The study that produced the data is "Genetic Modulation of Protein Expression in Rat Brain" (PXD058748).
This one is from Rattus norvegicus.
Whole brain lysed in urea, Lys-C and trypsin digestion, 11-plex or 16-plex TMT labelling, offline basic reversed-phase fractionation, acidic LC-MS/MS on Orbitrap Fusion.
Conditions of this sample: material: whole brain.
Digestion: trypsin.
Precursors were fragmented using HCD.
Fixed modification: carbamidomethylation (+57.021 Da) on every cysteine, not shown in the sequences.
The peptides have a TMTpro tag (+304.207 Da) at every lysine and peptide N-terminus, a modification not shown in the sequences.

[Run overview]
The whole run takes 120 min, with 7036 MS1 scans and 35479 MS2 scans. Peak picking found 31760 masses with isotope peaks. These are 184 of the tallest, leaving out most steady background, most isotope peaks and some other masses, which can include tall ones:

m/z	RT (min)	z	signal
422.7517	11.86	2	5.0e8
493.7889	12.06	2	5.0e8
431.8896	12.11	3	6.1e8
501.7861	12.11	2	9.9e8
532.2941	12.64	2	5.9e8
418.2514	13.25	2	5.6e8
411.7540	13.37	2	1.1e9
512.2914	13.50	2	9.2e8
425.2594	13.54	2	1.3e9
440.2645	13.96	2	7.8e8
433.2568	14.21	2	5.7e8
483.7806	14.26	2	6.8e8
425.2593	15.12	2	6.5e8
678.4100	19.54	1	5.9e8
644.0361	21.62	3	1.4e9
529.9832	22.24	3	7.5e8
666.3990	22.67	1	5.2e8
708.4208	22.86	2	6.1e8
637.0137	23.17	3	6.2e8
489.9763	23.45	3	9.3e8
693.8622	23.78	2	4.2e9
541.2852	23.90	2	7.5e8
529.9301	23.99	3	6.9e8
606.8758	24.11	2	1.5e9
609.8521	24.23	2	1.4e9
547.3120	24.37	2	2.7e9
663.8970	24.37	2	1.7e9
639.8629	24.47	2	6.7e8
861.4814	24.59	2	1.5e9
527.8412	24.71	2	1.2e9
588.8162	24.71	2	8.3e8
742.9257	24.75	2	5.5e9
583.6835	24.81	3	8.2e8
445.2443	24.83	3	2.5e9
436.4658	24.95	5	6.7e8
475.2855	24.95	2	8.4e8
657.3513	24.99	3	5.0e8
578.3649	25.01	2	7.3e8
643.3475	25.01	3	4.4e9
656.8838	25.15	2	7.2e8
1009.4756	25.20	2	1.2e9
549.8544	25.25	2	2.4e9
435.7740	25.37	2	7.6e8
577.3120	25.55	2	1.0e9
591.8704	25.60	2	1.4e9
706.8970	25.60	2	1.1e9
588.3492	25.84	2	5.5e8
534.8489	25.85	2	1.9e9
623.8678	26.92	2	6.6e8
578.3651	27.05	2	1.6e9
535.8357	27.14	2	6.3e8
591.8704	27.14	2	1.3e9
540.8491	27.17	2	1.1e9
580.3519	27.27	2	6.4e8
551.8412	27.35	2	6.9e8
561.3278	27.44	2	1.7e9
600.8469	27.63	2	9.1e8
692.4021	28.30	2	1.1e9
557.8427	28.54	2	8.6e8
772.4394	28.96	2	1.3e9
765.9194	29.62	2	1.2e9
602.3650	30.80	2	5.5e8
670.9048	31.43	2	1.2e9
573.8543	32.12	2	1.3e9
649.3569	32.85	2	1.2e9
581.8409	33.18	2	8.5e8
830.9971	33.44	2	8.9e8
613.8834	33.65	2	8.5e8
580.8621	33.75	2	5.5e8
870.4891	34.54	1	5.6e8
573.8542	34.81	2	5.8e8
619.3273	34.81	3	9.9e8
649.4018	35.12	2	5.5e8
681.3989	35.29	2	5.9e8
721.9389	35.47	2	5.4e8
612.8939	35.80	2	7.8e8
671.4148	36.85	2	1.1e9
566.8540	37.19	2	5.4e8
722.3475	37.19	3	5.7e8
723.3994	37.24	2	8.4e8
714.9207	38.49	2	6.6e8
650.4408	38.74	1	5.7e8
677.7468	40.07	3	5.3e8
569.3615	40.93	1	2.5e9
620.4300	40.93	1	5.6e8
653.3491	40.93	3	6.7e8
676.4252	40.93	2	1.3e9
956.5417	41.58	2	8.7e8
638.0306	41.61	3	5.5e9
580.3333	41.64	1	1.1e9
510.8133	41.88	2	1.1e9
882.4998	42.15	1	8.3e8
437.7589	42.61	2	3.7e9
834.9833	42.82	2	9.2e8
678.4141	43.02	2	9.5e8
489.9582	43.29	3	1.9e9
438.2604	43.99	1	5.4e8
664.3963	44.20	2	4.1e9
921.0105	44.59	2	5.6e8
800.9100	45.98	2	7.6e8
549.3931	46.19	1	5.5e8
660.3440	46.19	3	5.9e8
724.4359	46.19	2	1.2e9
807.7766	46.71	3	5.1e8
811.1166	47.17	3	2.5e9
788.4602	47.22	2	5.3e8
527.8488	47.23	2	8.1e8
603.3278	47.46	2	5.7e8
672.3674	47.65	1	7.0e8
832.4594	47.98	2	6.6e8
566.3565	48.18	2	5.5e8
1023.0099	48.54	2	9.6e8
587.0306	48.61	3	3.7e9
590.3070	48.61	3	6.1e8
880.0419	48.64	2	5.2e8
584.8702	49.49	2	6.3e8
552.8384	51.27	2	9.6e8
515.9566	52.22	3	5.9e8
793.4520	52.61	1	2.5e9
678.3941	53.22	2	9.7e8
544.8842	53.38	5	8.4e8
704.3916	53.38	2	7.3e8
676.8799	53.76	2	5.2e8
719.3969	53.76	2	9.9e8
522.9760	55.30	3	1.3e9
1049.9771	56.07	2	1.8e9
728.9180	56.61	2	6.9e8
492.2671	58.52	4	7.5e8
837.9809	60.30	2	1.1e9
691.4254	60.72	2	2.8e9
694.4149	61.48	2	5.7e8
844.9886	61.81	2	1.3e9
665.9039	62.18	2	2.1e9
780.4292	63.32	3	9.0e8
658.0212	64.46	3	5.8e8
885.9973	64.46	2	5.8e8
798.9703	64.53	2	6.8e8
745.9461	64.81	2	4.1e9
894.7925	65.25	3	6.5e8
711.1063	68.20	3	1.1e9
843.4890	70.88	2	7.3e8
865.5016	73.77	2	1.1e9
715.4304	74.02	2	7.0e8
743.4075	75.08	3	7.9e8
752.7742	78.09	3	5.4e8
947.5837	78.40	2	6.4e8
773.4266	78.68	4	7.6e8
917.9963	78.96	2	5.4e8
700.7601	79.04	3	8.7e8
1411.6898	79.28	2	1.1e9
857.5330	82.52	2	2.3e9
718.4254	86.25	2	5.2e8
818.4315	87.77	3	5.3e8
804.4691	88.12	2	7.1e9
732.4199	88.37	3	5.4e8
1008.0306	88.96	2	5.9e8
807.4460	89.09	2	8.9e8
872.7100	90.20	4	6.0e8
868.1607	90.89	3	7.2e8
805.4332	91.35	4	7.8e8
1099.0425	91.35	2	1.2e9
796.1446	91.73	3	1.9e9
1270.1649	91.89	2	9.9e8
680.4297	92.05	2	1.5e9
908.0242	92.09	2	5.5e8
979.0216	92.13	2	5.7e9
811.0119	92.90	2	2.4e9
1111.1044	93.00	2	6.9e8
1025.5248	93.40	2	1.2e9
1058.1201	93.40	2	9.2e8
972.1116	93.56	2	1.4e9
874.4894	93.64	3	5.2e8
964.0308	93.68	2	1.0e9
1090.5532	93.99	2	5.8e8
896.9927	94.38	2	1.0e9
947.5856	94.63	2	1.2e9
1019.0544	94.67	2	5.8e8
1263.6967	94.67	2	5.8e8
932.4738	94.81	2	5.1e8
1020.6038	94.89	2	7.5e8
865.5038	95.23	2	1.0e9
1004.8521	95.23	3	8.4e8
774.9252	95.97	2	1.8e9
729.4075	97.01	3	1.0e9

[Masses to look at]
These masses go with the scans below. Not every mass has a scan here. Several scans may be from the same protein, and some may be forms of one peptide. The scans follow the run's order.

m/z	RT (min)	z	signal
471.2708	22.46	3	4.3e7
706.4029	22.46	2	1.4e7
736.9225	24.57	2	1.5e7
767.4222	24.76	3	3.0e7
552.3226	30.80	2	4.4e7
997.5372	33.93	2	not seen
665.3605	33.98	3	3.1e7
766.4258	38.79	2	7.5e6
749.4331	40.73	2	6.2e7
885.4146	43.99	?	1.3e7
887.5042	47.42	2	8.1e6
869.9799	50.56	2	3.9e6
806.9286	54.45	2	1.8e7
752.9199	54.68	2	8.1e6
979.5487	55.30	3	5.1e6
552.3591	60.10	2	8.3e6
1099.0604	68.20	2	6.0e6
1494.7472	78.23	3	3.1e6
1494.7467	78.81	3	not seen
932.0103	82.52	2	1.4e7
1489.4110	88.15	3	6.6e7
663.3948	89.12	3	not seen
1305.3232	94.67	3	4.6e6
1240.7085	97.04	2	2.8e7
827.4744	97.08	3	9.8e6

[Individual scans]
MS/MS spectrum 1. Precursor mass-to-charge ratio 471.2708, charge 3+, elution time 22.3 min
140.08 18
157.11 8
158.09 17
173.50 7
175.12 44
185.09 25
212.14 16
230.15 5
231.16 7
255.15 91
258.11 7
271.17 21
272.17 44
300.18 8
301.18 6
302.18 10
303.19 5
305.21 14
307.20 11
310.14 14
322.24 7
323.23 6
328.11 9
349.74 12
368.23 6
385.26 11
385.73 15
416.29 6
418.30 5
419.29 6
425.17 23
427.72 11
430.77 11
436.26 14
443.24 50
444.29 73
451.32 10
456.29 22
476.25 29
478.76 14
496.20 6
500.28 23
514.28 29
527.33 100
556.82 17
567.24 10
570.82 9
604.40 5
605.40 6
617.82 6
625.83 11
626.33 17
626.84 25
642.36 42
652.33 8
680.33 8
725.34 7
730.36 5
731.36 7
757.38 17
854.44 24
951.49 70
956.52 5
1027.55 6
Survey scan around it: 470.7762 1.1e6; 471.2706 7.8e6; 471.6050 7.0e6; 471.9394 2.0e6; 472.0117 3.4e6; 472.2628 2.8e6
Marked peaks: 175.12 = y1 +R, 272.17 = y2 +P, 385.26 = y3 +L, 456.29 = y4 +A, 527.33 = y5 +A, 642.36 = y6 +D, 757.38 = y7 +D, 854.44 = y8 +P, 427.72 = y8^2, 951.49 = y9 +P, 476.25 = y9^2, 231.16 = b1^2 +R, 385.73 = b4^2 +PPD, 443.24 = b5^2 +D, 956.52 = b6 +A, 478.76 = b6^2, 1027.55 = b7 +A, 514.28 = b7^2, 570.82 = b8^2 +L, 157.11 = y1-H2O, 158.09 = y1-NH3, 255.15 = y2-NH3, 368.23 = y3-NH3, 271.17 = b2-NH3^2, 258.11 = int. DAA, 310.14 = int. PPD, 328.11 = int. PDD, 425.17 = int. PPDD, 496.20 = int. PPDDA, 567.24 = int. PPDDAA, 305.21 = whole tag
Interpretation: RPPDDAALPR
Match probability: 0.99
Source protein: Immunoglobulin-like domain containing receptor 2 (Ildr2, D3ZGJ1)

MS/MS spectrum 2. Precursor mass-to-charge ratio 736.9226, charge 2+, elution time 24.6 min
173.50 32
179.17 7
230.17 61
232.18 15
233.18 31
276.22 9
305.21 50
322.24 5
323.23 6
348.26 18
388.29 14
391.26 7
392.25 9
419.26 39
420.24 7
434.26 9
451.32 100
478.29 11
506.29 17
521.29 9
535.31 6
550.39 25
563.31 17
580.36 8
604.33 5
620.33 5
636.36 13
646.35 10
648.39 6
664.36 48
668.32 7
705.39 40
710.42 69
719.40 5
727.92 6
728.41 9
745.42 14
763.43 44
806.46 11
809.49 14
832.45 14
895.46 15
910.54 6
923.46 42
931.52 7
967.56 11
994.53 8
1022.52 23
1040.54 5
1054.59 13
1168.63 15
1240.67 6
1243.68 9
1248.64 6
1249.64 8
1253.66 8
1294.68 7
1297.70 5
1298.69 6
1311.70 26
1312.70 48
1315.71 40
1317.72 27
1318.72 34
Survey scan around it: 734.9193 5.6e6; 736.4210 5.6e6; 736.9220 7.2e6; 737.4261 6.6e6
Marked peaks: 451.32 = y1 +K, 550.39 = y2 +V, 710.42 = y3 +C, 809.49 = y4 +V, 910.54 = y5 +T, 967.56 = y6 +G, 1054.59 = y7 +S, 419.26 = b1 +N, 506.29 = b2 +S, 563.31 = b3 +G, 664.36 = b4 +T, 763.43 = b5 +V, 923.46 = b6 +C, 1022.52 = b7 +V, 646.35 = b4-H2O, 745.42 = b5-H2O, 391.26 = a1, 478.29 = a2, 636.36 = a4, 895.46 = a6, 994.53 = a7, 727.92 = p-H2O^2, 728.41 = p-NH3^2, 305.21 = whole tag
Interpretation: NSGTVCVK
Match probability: 0.99
Source protein: Copine-1 (Cpne1, D4A1R8)

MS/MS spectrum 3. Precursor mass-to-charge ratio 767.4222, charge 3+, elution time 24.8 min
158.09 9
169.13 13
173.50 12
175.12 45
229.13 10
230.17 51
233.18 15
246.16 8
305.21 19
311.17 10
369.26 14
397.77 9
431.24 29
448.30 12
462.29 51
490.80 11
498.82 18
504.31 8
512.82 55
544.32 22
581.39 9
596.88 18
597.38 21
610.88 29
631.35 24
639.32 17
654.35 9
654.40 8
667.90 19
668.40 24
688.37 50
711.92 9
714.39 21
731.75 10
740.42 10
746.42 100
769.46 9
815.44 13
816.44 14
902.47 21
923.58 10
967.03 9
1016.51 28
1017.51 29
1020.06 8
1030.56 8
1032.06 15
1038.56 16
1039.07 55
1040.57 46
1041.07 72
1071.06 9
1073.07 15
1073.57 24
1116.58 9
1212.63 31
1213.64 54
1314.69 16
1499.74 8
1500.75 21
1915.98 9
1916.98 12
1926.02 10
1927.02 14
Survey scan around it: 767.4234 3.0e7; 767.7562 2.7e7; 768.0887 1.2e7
Marked peaks: 175.12 = y1 +R, 246.16 = y2 +A, 431.24 = y4 +GQ, 544.32 = y5 +I, 631.35 = y6 +S, 369.26 = b1^2 +K, 397.77 = b2^2 +G, 923.58 = b3 +E, 462.29 = b3^2, 512.82 = b4^2 +T, 610.88 = b6^2 +PV, 667.90 = b7^2 +N, 158.09 = y1-NH3, 229.13 = y2-NH3, 714.39 = y7-CH4SO, 815.44 = y8-CH4SO, 902.47 = y9-CH4SO, 1016.51 = y10-CH4SO, 1212.63 = y12-CH4SO, 1499.74 = y15-CH4SO, 311.17 = int. PVN, 305.21 = whole tag, 668.40 = b7^2 M+1, 816.44 = y8-CH4SO M+1, 1017.51 = y10-CH4SO M+1
Interpretation: KGETPVNSTM(ox)SIGQAR
Match probability: 0.99
Source protein: Guanine nucleotide-binding protein subunit gamma (Gng3, A6HZV1)

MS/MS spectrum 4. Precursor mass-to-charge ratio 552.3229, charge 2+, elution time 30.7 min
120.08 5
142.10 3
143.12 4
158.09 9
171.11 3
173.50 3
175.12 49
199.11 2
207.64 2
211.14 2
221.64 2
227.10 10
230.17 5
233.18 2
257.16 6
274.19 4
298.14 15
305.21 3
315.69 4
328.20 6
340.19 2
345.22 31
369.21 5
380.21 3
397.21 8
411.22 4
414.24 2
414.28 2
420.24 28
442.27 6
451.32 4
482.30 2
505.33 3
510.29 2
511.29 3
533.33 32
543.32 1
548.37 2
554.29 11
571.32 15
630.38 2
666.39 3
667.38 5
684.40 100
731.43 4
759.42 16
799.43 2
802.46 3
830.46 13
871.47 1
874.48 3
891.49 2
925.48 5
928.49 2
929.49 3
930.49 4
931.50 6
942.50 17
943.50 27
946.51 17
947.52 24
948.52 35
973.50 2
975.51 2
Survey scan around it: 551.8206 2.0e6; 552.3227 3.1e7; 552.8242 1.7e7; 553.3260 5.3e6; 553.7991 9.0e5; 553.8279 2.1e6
Marked peaks: 175.12 = y1 +R, 274.19 = y2 +V, 345.22 = y3 +A, 571.32 = y5 +PE, 684.40 = y6 +L, 420.24 = b1 +D, 533.33 = b2 +L, 630.38 = b3 +P, 759.42 = b4 +E, 830.46 = b5 +A, 158.09 = y1-NH3, 257.16 = y2-NH3, 328.20 = y3-NH3, 554.29 = y5-NH3, 666.39 = y6-H2O, 667.38 = y6-NH3, 505.33 = a2, 731.43 = a4, 802.46 = a5, 543.32 = p-H2O^2, 143.12 = int. AV-CO, 171.11 = int. AV, 199.11 = int. PE-CO, 211.14 = int. LP, 227.10 = int. PE, 298.14 = int. PEA, 340.19 = int. LPE, 397.21 = int. PEAV, 411.22 = int. LPEA, 305.21 = whole tag
Interpretation: DLPEAVR
Match probability: 0.99
Source protein: N(alpha)-acetyltransferase 15, NatA auxiliary subunit (Naa15, D3ZD89)

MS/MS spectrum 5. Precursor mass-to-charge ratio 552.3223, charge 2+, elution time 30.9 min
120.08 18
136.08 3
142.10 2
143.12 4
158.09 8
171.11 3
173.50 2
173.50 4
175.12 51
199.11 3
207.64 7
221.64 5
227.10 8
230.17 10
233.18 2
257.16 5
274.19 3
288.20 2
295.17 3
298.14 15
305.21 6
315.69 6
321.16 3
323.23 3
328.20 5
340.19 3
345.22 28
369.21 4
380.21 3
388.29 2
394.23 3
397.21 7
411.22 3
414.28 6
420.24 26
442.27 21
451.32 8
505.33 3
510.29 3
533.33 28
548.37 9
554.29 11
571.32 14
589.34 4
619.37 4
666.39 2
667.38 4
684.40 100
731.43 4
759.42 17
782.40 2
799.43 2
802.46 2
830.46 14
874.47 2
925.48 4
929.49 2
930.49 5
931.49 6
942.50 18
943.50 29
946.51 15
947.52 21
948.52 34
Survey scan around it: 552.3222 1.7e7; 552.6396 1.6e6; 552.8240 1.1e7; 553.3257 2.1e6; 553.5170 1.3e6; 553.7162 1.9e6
The same precursor as scan 4 and at about the same time. Shared peaks include that scan's b2, b4, b5, y1, y2, y3, y5 and y6.
Marked peaks: 175.12 = y1 +R, 274.19 = y2 +V, 345.22 = y3 +A, 571.32 = y5 +PE, 684.40 = y6 +L, 420.24 = b1 +D, 533.33 = b2 +L, 759.42 = b4 +PE, 830.46 = b5 +A, 158.09 = y1-NH3, 257.16 = y2-NH3, 328.20 = y3-NH3, 554.29 = y5-NH3, 666.39 = y6-H2O, 667.38 = y6-NH3, 505.33 = a2, 731.43 = a4, 802.46 = a5, 143.12 = int. AV-CO, 171.11 = int. AV, 199.11 = int. PE-CO, 227.10 = int. PE, 298.14 = int. PEA, 340.19 = int. LPE, 397.21 = int. PEAV, 411.22 = int. LPEA, 305.21 = whole tag
Interpretation: DLPEAVR
Match probability: 0.98
Source protein: N(alpha)-acetyltransferase 15, NatA auxiliary subunit (Naa15, D3ZD89)

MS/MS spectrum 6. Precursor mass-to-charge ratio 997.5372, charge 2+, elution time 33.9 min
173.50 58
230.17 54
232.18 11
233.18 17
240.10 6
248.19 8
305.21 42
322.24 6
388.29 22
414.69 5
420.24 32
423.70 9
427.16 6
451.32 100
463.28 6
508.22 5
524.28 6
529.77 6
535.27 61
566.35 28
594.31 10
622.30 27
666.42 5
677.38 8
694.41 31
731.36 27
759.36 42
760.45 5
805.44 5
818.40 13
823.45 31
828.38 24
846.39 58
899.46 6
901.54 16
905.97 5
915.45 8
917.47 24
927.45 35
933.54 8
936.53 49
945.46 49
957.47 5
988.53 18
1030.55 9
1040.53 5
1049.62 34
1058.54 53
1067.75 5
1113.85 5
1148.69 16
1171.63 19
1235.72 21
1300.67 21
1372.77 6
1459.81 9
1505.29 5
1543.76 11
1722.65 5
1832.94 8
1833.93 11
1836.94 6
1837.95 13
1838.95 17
Marked peaks: 451.32 = y1 +K, 566.35 = y2 +D, 694.41 = y3 +Q, 823.45 = y4 +E, 936.53 = y5 +L, 1049.62 = y6 +I, 1148.69 = y7 +V, 1235.72 = y8 +S, 1372.77 = y9 +H, 1459.81 = y10 +S, 420.24 = b1 +D, 535.27 = b2 +D, 622.30 = b3 +S, 759.36 = b4 +H, 846.39 = b5 +S, 945.46 = b6 +V, 1058.54 = b7 +I, 529.77 = b7^2, 1171.63 = b8 +L, 1300.67 = b9 +E, 1543.76 = b11 +QD, 677.38 = y3-NH3, 805.44 = y4-H2O, 828.38 = b5-H2O, 927.45 = b6-H2O, 1040.53 = b7-H2O, 594.31 = a3, 731.36 = a4, 818.40 = a5, 917.47 = a6, 1030.55 = a7, 988.53 = p-H2O^2, 427.16 = int. DSHS, 305.21 = whole tag
Interpretation: DDSHSVILEQDK
Match probability: 0.99
Source protein: Nuclear receptor coactivator 7 (Ncoa7, F1LWN1)

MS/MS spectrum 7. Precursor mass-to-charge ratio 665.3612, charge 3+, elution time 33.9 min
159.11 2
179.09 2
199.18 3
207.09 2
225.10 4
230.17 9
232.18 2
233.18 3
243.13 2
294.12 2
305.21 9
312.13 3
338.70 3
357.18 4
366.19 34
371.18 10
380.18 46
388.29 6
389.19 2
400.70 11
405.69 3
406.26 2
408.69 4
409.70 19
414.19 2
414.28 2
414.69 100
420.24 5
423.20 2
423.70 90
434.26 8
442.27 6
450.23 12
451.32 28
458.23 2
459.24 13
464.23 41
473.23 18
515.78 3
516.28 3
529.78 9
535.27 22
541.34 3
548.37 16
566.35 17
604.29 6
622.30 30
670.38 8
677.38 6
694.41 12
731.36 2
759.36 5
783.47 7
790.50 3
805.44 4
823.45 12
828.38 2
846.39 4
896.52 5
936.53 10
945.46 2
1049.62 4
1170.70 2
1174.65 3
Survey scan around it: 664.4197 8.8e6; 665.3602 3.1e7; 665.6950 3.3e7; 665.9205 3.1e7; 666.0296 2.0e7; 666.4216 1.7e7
Same neutral mass as scan 6, at another charge and at about the same time. Recurring here: that scan's b6, b7^2, y1, y2, y3, y4, y5 and y6.
Marked peaks: 451.32 = y1 +K, 566.35 = y2 +D, 694.41 = y3 +Q, 823.45 = y4 +E, 936.53 = y5 +L, 1049.62 = y6 +I, 420.24 = b1 +D, 535.27 = b2 +D, 622.30 = b3 +S, 759.36 = b4 +H, 380.18 = b4^2, 846.39 = b5 +S, 423.70 = b5^2, 945.46 = b6 +V, 473.23 = b6^2, 529.78 = b7^2 +I, 677.38 = y3-NH3, 338.70 = y3-H2O^2, 805.44 = y4-H2O, 604.29 = b3-H2O, 371.18 = b4-H2O^2, 828.38 = b5-H2O, 414.69 = b5-H2O^2, 464.23 = b6-H2O^2, 731.36 = a4, 207.09 = int. SH-H2O, 225.10 = int. SH, 243.13 = int. LE, 294.12 = int. SHS-H2O, 312.13 = int. SHS, 305.21 = whole tag
Interpretation: DDSHSVILEQDK
Match probability: 0.99
Source protein: Nuclear receptor coactivator 7 (Ncoa7, F1LWN1)

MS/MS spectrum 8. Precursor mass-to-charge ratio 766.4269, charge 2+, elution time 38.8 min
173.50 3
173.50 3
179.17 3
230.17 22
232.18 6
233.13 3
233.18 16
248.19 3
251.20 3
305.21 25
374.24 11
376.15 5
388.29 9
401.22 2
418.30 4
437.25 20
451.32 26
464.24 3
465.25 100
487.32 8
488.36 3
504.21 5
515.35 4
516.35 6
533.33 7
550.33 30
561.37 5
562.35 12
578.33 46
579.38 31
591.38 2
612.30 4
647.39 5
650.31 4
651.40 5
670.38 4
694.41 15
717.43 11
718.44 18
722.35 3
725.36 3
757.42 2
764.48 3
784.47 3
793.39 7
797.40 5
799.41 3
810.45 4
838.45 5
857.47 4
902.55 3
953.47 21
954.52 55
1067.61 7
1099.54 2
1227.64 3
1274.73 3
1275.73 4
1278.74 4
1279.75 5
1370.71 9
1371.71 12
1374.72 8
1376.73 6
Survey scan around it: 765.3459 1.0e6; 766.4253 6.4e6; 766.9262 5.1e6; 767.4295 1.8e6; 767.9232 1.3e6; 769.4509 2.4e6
Marked peaks: 451.32 = y1 +K, 579.38 = y2 +Q, 694.41 = y3 +D, 857.47 = y4 +Y, 954.52 = y5 +P, 1067.61 = y6 +L, 465.25 = b1 +C, 578.33 = b2 +L, 838.45 = b4 +PY, 953.47 = b5 +D, 561.37 = y2-H2O, 562.35 = y2-NH3, 437.25 = a1, 550.33 = a2, 810.45 = a4, 757.42 = p-H2O^2, 376.15 = int. PYD, 504.21 = int. PYDQ, 305.21 = whole tag
Interpretation: CLPYDQK
Match probability: 0.60
Competing matches: CIPYDQK (prob. 0.40)
Source protein: Nuclear receptor coactivator 7 (Ncoa7, F1LWN1)

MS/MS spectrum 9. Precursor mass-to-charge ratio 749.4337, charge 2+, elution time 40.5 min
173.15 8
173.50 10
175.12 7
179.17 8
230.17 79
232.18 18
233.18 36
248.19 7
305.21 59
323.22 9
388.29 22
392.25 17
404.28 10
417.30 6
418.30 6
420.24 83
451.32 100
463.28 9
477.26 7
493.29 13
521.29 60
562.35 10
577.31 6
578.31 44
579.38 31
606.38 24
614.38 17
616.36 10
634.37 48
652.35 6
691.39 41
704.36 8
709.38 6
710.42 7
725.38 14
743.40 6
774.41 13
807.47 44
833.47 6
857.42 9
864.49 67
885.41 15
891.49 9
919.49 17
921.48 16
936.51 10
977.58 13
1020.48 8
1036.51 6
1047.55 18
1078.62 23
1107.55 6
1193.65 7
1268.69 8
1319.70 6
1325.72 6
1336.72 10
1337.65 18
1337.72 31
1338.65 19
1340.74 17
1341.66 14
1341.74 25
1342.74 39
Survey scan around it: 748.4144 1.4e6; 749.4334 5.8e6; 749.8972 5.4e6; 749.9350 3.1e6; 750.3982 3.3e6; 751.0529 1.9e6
Marked peaks: 451.32 = y1 +K, 579.38 = y2 +Q, 710.42 = y3 +M, 807.47 = y4 +P, 864.49 = y5 +G, 977.58 = y6 +L, 1078.62 = y7 +T, 420.24 = b1 +D, 521.29 = b2 +T, 634.37 = b3 +L, 691.39 = b4 +G, 919.49 = b6 +PM, 1047.55 = b7 +Q, 562.35 = y2-NH3, 616.36 = b3-H2O, 392.25 = a1, 493.29 = a2, 606.38 = a3, 891.49 = a6, 305.21 = whole tag
Interpretation: DTLGPMQK
Match probability: 0.99
Source protein: Eukaryotic translation initiation factor 3 subunit G (Eif3g, Q5RK09)

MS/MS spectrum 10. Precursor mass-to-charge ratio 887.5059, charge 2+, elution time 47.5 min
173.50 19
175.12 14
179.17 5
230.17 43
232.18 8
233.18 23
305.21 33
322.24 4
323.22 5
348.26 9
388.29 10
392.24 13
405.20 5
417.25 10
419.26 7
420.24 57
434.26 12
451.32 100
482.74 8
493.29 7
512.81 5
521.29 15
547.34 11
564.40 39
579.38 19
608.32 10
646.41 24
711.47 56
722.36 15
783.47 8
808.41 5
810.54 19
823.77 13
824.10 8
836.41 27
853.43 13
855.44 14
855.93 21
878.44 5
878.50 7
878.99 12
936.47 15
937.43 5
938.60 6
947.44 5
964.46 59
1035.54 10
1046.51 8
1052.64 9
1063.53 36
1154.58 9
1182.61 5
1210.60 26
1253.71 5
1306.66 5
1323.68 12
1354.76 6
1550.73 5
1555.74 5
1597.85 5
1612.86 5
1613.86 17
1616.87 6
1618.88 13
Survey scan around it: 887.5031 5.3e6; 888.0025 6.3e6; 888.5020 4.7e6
Marked peaks: 451.32 = y1 +K, 564.40 = y2 +L, 711.47 = y3 +F, 810.54 = y4 +V, 938.60 = y5 +Q, 1052.64 = y6 +N, 1253.71 = y8 +SN, 1354.76 = y9 +T, 420.24 = b1 +D, 521.29 = b2 +T, 608.32 = b3 +S, 722.36 = b4 +N, 836.41 = b5 +N, 964.46 = b6 +Q, 1063.53 = b7 +V, 1210.60 = b8 +F, 1323.68 = b9 +L, 947.44 = b6-NH3, 1046.51 = b7-NH3, 1306.66 = b9-NH3, 493.29 = a2, 808.41 = a5, 936.47 = a6, 1035.54 = a7, 1182.61 = a8, 878.50 = p-H2O^2, 878.99 = p-NH3^2, 305.21 = whole tag
Interpretation: DTSNNQVFLK
Match probability: 0.99
Source protein: Ig-like domain-containing protein (ENSRNOG00000066926, A0A8I5ZLU0)

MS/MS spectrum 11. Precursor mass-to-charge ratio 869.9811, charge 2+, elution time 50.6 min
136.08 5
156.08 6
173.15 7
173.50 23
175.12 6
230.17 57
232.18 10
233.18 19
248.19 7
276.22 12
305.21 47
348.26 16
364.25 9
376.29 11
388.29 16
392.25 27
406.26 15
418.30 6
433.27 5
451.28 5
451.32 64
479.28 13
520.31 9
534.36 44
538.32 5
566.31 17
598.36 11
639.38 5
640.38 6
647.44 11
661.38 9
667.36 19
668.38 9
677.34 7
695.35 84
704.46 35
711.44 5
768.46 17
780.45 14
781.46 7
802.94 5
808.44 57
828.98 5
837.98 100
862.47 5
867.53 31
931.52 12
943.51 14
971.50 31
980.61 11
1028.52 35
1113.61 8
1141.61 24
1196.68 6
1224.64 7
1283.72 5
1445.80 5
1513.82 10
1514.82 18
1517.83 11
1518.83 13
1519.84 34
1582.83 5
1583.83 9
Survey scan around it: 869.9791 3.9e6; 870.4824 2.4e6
Marked peaks: 451.32 = y1 +K, 598.36 = y2 +M(ox), 711.44 = y3 +L, 768.46 = y4 +G, 931.52 = y5 +Y, 392.25 = b1 +S, 479.28 = b2 +S, 566.31 = b3 +S, 695.35 = b4 +E, 808.44 = b5 +I, 971.50 = b6 +Y, 1028.52 = b7 +G, 1141.61 = b8 +L, 534.36 = y2-CH4SO, 647.44 = y3-CH4SO, 704.46 = y4-CH4SO, 867.53 = y5-CH4SO, 980.61 = y6-CH4SO, 1196.68 = y8-CH4SO, 1283.72 = y9-CH4SO, 677.34 = b4-H2O, 1224.64 = b9-CH4SO, 364.25 = a1, 451.28 = a2, 538.32 = a3, 667.36 = a4, 780.45 = a5, 943.51 = a6, 1113.61 = a8, 837.98 = p-CH4SO^2, 136.08 = imm Y, 305.21 = whole tag
Interpretation: SSSEIYGLM(ox)K
Match probability: 0.99
Source protein: Glycerol kinase (Gk, Q63060)

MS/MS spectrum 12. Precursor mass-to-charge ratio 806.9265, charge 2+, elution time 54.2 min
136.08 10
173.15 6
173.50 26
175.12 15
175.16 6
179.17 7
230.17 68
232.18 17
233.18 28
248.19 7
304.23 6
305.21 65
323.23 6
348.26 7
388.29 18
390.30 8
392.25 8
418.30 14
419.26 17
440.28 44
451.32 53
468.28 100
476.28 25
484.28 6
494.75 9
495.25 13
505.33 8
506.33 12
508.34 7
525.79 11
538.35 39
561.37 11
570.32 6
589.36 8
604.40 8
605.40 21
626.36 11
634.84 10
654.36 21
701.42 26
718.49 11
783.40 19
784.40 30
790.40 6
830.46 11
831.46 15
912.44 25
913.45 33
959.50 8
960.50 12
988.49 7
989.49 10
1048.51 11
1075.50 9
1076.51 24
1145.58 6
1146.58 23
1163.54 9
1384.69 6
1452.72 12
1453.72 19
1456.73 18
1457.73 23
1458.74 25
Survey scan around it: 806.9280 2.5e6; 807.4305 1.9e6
Marked peaks: 451.32 = y1 +K, 538.35 = y2 +S, 701.42 = y3 +Y, 830.46 = y4 +E, 959.50 = y5 +E, 1145.58 = y6 +W, 468.28 = b1 +Y, 654.36 = b2 +W, 783.40 = b3 +E, 912.44 = b4 +E, 1075.50 = b5 +Y, 440.28 = a1, 626.36 = a2, 136.08 = imm Y, 305.21 = whole tag
Interpretation: YWEEYSK
Match probability: 0.99
Source protein: Cullin 2 (Cul2, D4A0H4)

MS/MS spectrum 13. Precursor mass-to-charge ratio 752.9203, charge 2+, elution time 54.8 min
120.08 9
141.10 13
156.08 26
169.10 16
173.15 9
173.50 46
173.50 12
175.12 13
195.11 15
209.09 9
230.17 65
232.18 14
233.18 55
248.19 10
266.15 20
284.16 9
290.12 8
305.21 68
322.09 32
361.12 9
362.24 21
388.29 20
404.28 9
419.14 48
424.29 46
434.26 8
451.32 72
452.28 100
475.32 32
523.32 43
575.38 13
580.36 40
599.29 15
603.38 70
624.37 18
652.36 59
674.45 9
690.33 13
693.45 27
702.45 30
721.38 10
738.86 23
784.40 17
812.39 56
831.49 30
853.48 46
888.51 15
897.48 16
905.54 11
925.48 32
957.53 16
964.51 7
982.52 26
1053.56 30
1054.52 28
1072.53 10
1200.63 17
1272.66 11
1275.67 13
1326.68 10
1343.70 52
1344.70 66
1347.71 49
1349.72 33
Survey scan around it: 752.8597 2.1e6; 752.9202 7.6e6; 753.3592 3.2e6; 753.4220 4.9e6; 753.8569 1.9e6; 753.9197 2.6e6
Marked peaks: 451.32 = y1 +K, 580.36 = y2 +E, 693.45 = y3 +L, 853.48 = y4 +C, 982.52 = y5 +E, 1053.56 = y6 +A, 452.28 = b1 +F, 523.32 = b2 +A, 652.36 = b3 +E, 812.39 = b4 +C, 925.48 = b5 +L, 1054.52 = b6 +E, 964.51 = y5-H2O, 424.29 = a1, 624.37 = a3, 784.40 = a4, 897.48 = a5, 361.12 = int. AEC, 120.08 = imm F, 305.21 = whole tag
Interpretation: FAECLEK
Match probability: 0.99
Source protein: Serine and arginine repetitive matrix 1 (Srrm1, F7FND9)

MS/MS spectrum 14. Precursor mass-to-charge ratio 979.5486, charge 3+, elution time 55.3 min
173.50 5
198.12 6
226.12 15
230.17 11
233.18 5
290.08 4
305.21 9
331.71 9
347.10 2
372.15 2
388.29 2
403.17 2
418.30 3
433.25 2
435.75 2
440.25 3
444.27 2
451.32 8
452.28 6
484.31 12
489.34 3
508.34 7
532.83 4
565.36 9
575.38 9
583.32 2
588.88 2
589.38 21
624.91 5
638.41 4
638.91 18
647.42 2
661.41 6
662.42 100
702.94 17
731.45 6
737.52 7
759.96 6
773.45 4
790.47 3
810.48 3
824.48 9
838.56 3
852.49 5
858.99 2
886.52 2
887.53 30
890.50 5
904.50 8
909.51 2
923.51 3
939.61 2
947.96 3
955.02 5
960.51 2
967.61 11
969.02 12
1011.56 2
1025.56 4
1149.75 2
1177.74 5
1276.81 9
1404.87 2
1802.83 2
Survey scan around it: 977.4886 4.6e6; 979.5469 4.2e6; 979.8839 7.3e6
Marked peaks: 451.32 = y1 +K, 508.34 = y2 +G, 565.36 = y3 +G, 662.42 = y4 +P, 331.71 = y4^2, 790.47 = y5 +Q, 887.53 = y6 +P, 444.27 = y6^2, 737.52 = b1 +K, 838.56 = b2 +T, 967.61 = b3 +E, 484.31 = b3^2, 532.83 = b4^2 +P, 1177.74 = b5 +L, 589.38 = b5^2, 1276.81 = b6 +V, 638.91 = b6^2, 1404.87 = b7 +Q, 702.94 = b7^2, 731.45 = b8^2 +G, 759.96 = b9^2 +G, 824.48 = b10^2 +E, 904.50 = b11^2 +C, 969.02 = b12^2 +E, 1025.56 = b13^2 +L, 773.45 = y5-NH3, 435.75 = y6-NH3^2, 960.51 = b12-NH3^2, 939.61 = a3, 1149.75 = a5, 198.12 = int. PQ-CO, 226.12 = int. PQ, 290.08 = int. EC, 347.10 = int. GEC, 372.15 = int. QGGE, 403.17 = int. CEL, 305.21 = whole tag
Interpretation: KTEPLVQGGECELPQPGGK
Match probability: 0.99
Source protein: Glutamate-rich 5 (Erich5, F1M6T7)

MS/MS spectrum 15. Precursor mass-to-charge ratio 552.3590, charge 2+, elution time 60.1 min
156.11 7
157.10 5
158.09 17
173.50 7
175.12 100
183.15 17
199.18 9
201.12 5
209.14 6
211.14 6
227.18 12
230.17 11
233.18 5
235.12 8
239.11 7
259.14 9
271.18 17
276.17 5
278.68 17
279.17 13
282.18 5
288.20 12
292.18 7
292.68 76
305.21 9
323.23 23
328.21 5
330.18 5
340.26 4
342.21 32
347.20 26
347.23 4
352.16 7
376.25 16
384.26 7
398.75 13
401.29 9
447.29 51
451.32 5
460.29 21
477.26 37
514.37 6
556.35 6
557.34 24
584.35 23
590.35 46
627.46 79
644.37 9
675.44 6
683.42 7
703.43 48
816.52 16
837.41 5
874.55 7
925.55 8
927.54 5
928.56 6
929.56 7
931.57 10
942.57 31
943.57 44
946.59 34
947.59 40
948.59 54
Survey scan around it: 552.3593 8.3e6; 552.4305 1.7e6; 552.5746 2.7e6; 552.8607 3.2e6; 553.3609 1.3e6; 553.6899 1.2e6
Marked peaks: 175.12 = y1 +R, 288.20 = y2 +L, 401.29 = y3 +I, 514.37 = y4 +I, 627.46 = y5 +I, 477.26 = b2 +GD, 590.35 = b3 +I, 703.43 = b4 +I, 816.52 = b5 +I, 158.09 = y1-NH3, 271.18 = y2-NH3, 384.26 = y3-NH3, 675.44 = a4, 340.26 = int. III, 305.21 = whole tag
Interpretation: GDIIILR
Match probability: 0.50
Competing matches: GDLLILR (prob. 0.50)
Source protein: E3 ubiquitin-protein ligase SH3RF1 (Sh3rf1, Q71F54)

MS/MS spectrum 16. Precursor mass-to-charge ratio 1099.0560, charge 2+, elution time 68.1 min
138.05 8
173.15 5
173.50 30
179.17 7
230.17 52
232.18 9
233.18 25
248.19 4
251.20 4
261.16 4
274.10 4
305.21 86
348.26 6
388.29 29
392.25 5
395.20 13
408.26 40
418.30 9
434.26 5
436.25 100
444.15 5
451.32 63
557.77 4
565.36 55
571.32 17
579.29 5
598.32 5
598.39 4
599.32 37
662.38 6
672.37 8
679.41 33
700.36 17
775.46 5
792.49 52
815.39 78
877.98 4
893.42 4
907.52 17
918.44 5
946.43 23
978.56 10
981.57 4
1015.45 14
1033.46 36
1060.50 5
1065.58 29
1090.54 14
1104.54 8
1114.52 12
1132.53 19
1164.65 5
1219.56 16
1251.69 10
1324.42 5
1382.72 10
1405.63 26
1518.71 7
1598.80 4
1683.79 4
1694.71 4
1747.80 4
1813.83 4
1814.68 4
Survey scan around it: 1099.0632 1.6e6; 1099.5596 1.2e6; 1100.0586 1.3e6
Marked peaks: 451.32 = y1 +K, 565.36 = y2 +N, 679.41 = y3 +N, 792.49 = y4 +L, 907.52 = y5 +D, 978.56 = y6 +A, 1065.58 = y7 +S, 1164.65 = y8 +V, 1251.69 = y9 +S, 1382.72 = y10 +M, 1598.80 = y12 +TD, 436.25 = b1 +M, 599.32 = b2 +Y, 700.36 = b3 +T, 815.39 = b4 +D, 946.43 = b5 +M, 1033.46 = b6 +S, 1132.53 = b7 +V, 1219.56 = b8 +S, 1405.63 = b10 +AD, 1518.71 = b11 +L, 662.38 = y3-NH3, 775.46 = y4-NH3, 1015.45 = b6-H2O, 1114.52 = b7-H2O, 408.26 = a1, 571.32 = a2, 672.37 = a3, 918.44 = a5, 1104.54 = a7, 1090.54 = p-NH3^2, 274.10 = int. SAD, 305.21 = whole tag
Interpretation: MYTDMSVSADLNNK
Match probability: 0.99
Source protein: Cullin 2 (Cul2, D4A0H4)

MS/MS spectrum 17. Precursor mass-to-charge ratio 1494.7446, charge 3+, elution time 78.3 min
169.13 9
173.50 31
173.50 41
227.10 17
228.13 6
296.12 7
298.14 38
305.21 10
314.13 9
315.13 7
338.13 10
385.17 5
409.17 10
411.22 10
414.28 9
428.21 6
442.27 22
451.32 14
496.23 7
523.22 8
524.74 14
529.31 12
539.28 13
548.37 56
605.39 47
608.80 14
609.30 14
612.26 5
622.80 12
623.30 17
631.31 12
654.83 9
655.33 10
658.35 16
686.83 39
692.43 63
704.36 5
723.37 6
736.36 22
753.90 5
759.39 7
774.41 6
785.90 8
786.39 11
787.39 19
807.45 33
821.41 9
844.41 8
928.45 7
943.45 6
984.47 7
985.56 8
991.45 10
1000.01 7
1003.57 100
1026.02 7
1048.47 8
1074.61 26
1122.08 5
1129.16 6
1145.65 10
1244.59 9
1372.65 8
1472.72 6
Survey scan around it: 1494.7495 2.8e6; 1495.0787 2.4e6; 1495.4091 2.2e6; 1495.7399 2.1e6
Marked peaks: 451.32 = y1 +K, 548.37 = y2 +P, 605.39 = y3 +G, 692.43 = y4 +S, 807.45 = y5 +D, 1003.57 = y7 +PV, 1074.61 = y8 +A, 1145.65 = y9 +A, 442.27 = b1 +H, 529.31 = b2 +S, 658.35 = b3 +E, 787.39 = b4 +E, 844.41 = b5 +G, 991.45 = b6 +M(ox), 496.23 = b6^2, 1048.47 = b7 +G, 524.74 = b7^2, 1244.59 = b9 +PV, 622.80 = b9^2, 1372.65 = b10 +Q, 686.83 = b10^2, 736.36 = b11^2 +V, 785.90 = b12^2 +V, 821.41 = b13^2 +A, 985.56 = y7-H2O, 984.47 = b7-CH4SO, 414.28 = a1, 759.39 = a4, 227.10 = int. PE, 228.13 = int. VQ, 296.12 = int. PDT-H2O, 298.14 = int. PEA, 314.13 = int. PDT, 315.13 = int. AEN, 411.22 = int. PEAL, 428.21 = int. AENL, 539.28 = int. PEALQ, 305.21 = whole tag, 623.30 = b9^2 M+1, 786.39 = b12^2 M+1
Interpretation: HSEEGM(ox)GPVQVVAENLDQPEALQSGPDTTAAPVDSGPK
Match probability: 0.99
Source protein: Proline-rich transmembrane protein 2 (Prrt2, D3ZFB6)

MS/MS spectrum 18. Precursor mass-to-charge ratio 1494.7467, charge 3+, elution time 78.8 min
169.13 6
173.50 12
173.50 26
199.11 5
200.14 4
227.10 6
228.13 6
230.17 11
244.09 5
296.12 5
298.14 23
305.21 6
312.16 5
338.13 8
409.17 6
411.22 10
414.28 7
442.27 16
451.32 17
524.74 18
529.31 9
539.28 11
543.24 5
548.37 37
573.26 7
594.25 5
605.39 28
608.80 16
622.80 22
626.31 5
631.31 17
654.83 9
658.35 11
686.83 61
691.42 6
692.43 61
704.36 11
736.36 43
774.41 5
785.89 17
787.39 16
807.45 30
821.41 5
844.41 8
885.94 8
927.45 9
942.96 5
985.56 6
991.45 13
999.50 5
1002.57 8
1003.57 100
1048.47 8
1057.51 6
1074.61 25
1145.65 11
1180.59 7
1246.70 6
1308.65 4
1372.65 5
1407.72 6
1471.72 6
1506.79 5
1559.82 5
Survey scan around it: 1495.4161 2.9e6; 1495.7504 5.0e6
The same precursor as scan 17. The peaks in common include that scan's y1, y2, y3, y4, y5, y7, y8 and y9.
Marked peaks: 451.32 = y1 +K, 548.37 = y2 +P, 605.39 = y3 +G, 692.43 = y4 +S, 807.45 = y5 +D, 1003.57 = y7 +PV, 1074.61 = y8 +A, 1145.65 = y9 +A, 1246.70 = y10 +T, 1559.82 = y13 +PDT, 442.27 = b1 +H, 529.31 = b2 +S, 658.35 = b3 +E, 787.39 = b4 +E, 844.41 = b5 +G, 991.45 = b6 +M(ox), 1048.47 = b7 +G, 524.74 = b7^2, 573.26 = b8^2 +P, 622.80 = b9^2 +V, 1372.65 = b10 +Q, 686.83 = b10^2, 1471.72 = b11 +V, 736.36 = b11^2, 785.89 = b12^2 +V, 821.41 = b13^2 +A, 885.94 = b14^2 +E, 942.96 = b15^2 +N, 999.50 = b16^2 +L, 985.56 = y7-H2O, 927.45 = b6-CH4SO, 1180.59 = b9-CH4SO, 1308.65 = b10-CH4SO, 1407.72 = b11-CH4SO, 1506.79 = b12-CH4SO, 414.28 = a1, 199.11 = int. PE-CO, 200.14 = int. VQ-CO, 227.10 = int. PE, 228.13 = int. VQ, 244.09 = int. EN, 298.14 = int. PEA, 312.16 = int. PVD, 411.22 = int. PEAL, 539.28 = int. PEALQ, 626.31 = int. PEALQS, 305.21 = whole tag
Interpretation: HSEEGM(ox)GPVQVVAENLDQPEALQSGPDTTAAPVDSGPK
Match probability: 0.99
Source protein: Proline-rich transmembrane protein 2 (Prrt2, D3ZFB6)

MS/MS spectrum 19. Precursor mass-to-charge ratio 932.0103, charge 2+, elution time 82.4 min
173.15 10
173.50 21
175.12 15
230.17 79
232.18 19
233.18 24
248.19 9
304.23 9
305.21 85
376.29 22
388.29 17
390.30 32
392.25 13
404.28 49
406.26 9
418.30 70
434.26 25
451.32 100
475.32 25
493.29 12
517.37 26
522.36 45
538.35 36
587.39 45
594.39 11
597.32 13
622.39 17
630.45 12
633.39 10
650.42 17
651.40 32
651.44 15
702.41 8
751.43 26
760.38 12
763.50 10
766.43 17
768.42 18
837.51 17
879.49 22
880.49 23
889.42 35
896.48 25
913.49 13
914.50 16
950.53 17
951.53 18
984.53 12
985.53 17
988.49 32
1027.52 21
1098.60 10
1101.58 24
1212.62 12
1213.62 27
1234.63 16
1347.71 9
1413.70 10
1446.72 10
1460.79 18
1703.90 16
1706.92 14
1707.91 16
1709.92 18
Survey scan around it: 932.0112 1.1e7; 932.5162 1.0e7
Marked peaks: 451.32 = y1 +K, 522.36 = y2 +A, 651.40 = y3 +E, 766.43 = y4 +D, 913.49 = y5 +F, 984.53 = y6 +A, 418.30 = b1 +L, 475.32 = b2 +G, 622.39 = b3 +F, 751.43 = b4 +E, 879.49 = b5 +Q, 950.53 = b6 +A, 1212.62 = b8 +FD, 633.39 = y3-H2O, 390.30 = a1, 594.39 = a3, 305.21 = whole tag, 880.49 = b5 M+1, 951.53 = b6 M+1
Interpretation: LGFEQAFDEAK
Match probability: 0.99
Source protein: Rho guanine nucleotide exchange factor 17 (Arhgef17, A0A0G2JXT9)
Another precursor seems to contribute: VLISQSTEDIVLSR, 2+, precursor 932.54. Ions: 175.12 = y1, 517.37 = b2, 587.39 = y5, 630.45 = b3, 702.41 = y6, 1234.63 = y11, 1347.71 = y12, 1460.79 = y13

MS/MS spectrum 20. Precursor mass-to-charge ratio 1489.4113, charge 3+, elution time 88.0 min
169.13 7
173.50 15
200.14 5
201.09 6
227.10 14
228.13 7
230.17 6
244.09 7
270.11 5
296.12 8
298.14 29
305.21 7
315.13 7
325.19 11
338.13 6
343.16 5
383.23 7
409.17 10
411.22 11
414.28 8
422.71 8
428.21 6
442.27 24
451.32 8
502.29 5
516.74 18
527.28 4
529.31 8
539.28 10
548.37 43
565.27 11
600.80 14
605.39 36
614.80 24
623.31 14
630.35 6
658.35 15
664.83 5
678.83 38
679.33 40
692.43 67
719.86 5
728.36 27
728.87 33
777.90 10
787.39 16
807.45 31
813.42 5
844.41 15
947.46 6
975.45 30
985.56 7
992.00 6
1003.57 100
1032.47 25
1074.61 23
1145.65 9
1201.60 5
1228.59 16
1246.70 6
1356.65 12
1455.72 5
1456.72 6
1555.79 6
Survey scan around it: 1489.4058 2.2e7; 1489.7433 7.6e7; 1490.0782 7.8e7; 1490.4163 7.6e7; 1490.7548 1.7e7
Against scan 17, the neutral mass is about 16.00 Da lighter. Recurring here: that scan's y1, y2, y3, y4, y5, y7, y8 and y9. Moved by the same mass, divided by the ion's charge: scan 17's b6 to 975.45, b7 to 1032.47, b7^2 to 516.74, b9 to 1228.59, b9^2 to 614.80.
Marked peaks: 451.32 = y1 +K, 548.37 = y2 +P, 605.39 = y3 +G, 692.43 = y4 +S, 807.45 = y5 +D, 1003.57 = y7 +PV, 502.29 = y7^2, 1074.61 = y8 +A, 1145.65 = y9 +A, 1246.70 = y10 +T, 1456.72 = y26^2, 1555.79 = y28^2 +VV, 442.27 = b1 +H, 529.31 = b2 +S, 658.35 = b3 +E, 787.39 = b4 +E, 844.41 = b5 +G, 422.71 = b5^2, 975.45 = b6 +M, 1032.47 = b7 +G, 516.74 = b7^2, 565.27 = b8^2 +P, 1228.59 = b9 +V, 614.80 = b9^2, 1356.65 = b10 +Q, 678.83 = b10^2, 1455.72 = b11 +V, 728.36 = b11^2, 777.90 = b12^2 +V, 813.42 = b13^2 +A, 985.56 = y7-H2O, 414.28 = a1, 630.35 = a3, 947.46 = a6, 200.14 = int. VQ-CO, 201.09 = int. AE, 227.10 = int. PE, 228.13 = int. VQ, 244.09 = int. EN, 270.11 = int. GPD, 298.14 = int. PEA, 315.13 = int. AEN, 325.19 = int. PVQ, 343.16 = int. NLD, 411.22 = int. PEAL, 428.21 = int. AENL, 539.28 = int. PEALQ, 305.21 = whole tag, 679.33 = b10^2 M+1, 728.87 = b11^2 M+1
Interpretation: HSEEGMGPVQVVAENLDQPEALQSGPDTTAAPVDSGPK
Match probability: 0.99
Source protein: Proline-rich transmembrane protein 2 (Prrt2, D3ZFB6)

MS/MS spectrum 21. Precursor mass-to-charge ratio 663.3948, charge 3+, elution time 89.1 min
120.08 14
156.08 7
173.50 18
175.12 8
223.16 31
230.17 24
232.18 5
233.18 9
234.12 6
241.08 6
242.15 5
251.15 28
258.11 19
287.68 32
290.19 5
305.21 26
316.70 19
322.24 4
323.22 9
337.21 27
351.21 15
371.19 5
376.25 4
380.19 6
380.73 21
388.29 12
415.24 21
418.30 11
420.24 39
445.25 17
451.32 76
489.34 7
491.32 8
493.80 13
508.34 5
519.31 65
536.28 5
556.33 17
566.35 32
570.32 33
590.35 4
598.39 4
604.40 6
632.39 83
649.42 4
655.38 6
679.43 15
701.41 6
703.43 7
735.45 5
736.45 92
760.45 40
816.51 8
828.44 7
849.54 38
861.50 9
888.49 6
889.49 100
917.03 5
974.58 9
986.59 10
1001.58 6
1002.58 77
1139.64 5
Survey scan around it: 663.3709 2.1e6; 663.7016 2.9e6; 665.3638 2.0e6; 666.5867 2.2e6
Marked peaks: 451.32 = y1 +K, 566.35 = y2 +D, 679.43 = y3 +L, 736.45 = y4 +G, 849.54 = y5 +I, 986.59 = y6 +H, 493.80 = y6^2, 420.24 = b1 +D, 519.31 = b2 +V, 632.39 = b3 +I, 760.45 = b4 +Q, 889.49 = b5 +E, 1002.58 = b6 +L, 1139.64 = b7 +H, 570.32 = b7^2, 655.38 = b9^2 +IG, 491.32 = a2, 604.40 = a3, 861.50 = a5, 974.58 = a6, 223.16 = int. LH-CO, 242.15 = int. IQ, 251.15 = int. LH, 258.11 = int. QE, 371.19 = int. IQE, 380.19 = int. ELH, 305.21 = whole tag
Interpretation: DVIQELHIGLDK
Match probability: 0.99
Source protein: SH3 domain-binding protein 4 (Sh3bp4, Q9JJS5)

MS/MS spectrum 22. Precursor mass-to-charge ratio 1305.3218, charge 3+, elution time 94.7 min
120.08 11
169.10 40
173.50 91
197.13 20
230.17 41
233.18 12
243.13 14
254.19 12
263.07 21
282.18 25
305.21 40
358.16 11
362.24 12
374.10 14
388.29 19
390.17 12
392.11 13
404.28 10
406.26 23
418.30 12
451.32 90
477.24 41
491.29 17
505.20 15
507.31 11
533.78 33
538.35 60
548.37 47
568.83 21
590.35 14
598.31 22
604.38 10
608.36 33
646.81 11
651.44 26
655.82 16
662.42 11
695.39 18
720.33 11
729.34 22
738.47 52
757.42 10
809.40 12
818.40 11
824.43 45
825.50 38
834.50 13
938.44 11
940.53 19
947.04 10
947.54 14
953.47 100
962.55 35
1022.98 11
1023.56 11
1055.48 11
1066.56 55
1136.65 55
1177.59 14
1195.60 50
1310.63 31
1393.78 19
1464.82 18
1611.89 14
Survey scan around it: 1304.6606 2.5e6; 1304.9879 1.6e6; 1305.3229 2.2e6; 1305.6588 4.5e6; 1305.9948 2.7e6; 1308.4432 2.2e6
Marked peaks: 451.32 = y1 +K, 538.35 = y2 +S, 651.44 = y3 +I, 738.47 = y4 +S, 825.50 = y5 +S, 940.53 = y6 +D, 406.26 = b1 +T, 507.31 = b2 +T, 608.36 = b3 +T, 695.39 = b4 +S, 824.43 = b5 +E, 953.47 = b6 +E, 1066.56 = b7 +L, 1195.60 = b8 +E, 1310.63 = b9 +D, 1023.56 = y7-CH4SO, 1136.65 = y8-CH4SO, 1393.78 = y11-CH4SO, 1464.82 = y12-CH4SO, 1611.89 = y13-CH4SO, 590.35 = b3-H2O, 1177.59 = b8-H2O, 169.10 = int. PA, 243.13 = int. EL, 263.07 = int. DM(ox), 282.18 = int. PAI, 358.16 = int. LED, 374.10 = int. EDM(ox)-H2O, 390.17 = int. M(ox)LE, 392.11 = int. EDM(ox), 505.20 = int. LEDM(ox), 120.08 = imm F, 305.21 = whole tag
Interpretation: TTTSEELEDM(ox)LESGNPAIFASGIIM(ox)DSSISK
Match probability: 0.99
Source protein: Syntaxin-1A (Stx1a, P32851)

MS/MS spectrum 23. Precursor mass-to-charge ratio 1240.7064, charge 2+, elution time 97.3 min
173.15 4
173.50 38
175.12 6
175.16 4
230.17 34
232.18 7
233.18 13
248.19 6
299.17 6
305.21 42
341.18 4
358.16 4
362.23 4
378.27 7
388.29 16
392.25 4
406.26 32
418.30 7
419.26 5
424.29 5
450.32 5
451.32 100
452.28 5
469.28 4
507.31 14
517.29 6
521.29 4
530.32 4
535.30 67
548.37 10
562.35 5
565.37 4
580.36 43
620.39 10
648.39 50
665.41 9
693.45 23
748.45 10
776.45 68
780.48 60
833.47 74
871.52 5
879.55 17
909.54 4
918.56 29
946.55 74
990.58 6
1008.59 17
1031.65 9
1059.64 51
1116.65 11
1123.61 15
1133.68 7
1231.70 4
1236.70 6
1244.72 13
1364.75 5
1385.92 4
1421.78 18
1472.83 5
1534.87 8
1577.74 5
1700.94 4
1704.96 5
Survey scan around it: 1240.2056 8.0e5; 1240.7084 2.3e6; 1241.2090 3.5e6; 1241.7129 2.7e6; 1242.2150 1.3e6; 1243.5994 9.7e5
Marked peaks: 451.32 = y1 +K, 580.36 = y2 +E, 693.45 = y3 +L, 780.48 = y4 +S, 879.55 = y5 +V, 1008.59 = y6 +E, 1123.61 = y7 +D, 1236.70 = y8 +L, 1364.75 = y9 +Q, 1421.78 = y10 +G, 1534.87 = y11 +I, 1704.96 = y13 +GL, 406.26 = b1 +T, 535.30 = b2 +E, 648.39 = b3 +L, 776.45 = b4 +Q, 833.47 = b5 +G, 946.55 = b6 +L, 1059.64 = b7 +I, 1116.65 = b8 +G, 1244.72 = b9 +Q, 1472.83 = b11 +LD, 1700.94 = b13 +EV, 562.35 = y2-H2O, 990.58 = y6-H2O, 517.29 = b2-H2O, 378.27 = a1, 507.31 = a2, 620.39 = a3, 748.45 = a4, 918.56 = a6, 1031.65 = a7, 1231.70 = p-H2O^2, 299.17 = int. LQG, 358.16 = int. LDE, 305.21 = whole tag
Interpretation: TELQGLIGQLDEVSLEK
Match probability: 0.99
Source protein: BAG family molecular chaperone regulator 5 (Bag5, Q5QJC9)

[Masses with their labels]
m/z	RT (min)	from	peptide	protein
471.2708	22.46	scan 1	RPPDDAALPR	Ildr2
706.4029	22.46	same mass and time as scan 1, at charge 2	RPPDDAALPR	Ildr2
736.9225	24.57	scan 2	NSGTVCVK	Cpne1
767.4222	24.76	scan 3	KGETPVNSTM(ox)SIGQAR	Gng3
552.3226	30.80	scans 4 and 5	DLPEAVR	Naa15
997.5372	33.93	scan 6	DDSHSVILEQDK	Ncoa7
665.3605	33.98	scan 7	DDSHSVILEQDK	Ncoa7
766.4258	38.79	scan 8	CLPYDQK (I or L uncertain)	Ncoa7
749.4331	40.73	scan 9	DTLGPMQK	Eif3g
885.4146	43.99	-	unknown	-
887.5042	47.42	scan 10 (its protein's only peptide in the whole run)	DTSNNQVFLK	Ig-like domain-containing protein (A0A8I5ZLU0) (rests on one peptide)
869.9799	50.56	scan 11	SSSEIYGLM(ox)K	Gk
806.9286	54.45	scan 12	YWEEYSK	Cul2
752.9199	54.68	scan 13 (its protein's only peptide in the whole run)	FAECLEK	Srrm1 (rests on one peptide)
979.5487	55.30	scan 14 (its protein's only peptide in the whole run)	KTEPLVQGGECELPQPGGK	Erich5 (rests on one peptide)
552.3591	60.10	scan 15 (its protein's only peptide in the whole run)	GDIIILR (I or L uncertain)	Sh3rf1 (rests on one peptide)
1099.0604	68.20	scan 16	MYTDMSVSADLNNK	Cul2
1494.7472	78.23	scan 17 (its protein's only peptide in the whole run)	HSEEGM(ox)GPVQVVAENLDQPEALQSGPDTTAAPVDSGPK	Prrt2 (rests on one peptide)
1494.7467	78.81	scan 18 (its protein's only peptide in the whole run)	HSEEGM(ox)GPVQVVAENLDQPEALQSGPDTTAAPVDSGPK	Prrt2 (rests on one peptide)
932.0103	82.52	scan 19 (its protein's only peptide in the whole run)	LGFEQAFDEAK	Arhgef17 (rests on one peptide)
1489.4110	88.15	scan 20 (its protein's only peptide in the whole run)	HSEEGMGPVQVVAENLDQPEALQSGPDTTAAPVDSGPK	Prrt2 (rests on one peptide)
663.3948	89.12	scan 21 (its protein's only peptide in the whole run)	DVIQELHIGLDK	Sh3bp4 (rests on one peptide)
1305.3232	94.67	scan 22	TTTSEELEDM(ox)LESGNPAIFASGIIM(ox)DSSISK	Stx1a
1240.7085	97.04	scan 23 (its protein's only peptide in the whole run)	TELQGLIGQLDEVSLEK	Bag5 (rests on one peptide)
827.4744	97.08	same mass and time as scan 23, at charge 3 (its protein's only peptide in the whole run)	TELQGLIGQLDEVSLEK	Bag5 (rests on one peptide)

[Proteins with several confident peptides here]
- Scans 6, 7 and 8: 2 peptides of Nuclear receptor coactivator 7 (Ncoa7, F1LWN1). These scans cover residues 44-55 and 442-448 of its 968 residues.
- Scans 12 and 16: 2 peptides of Cullin 2 (Cul2, D4A0H4). These scans cover residues 90-96 and 476-489 of its 745 residues.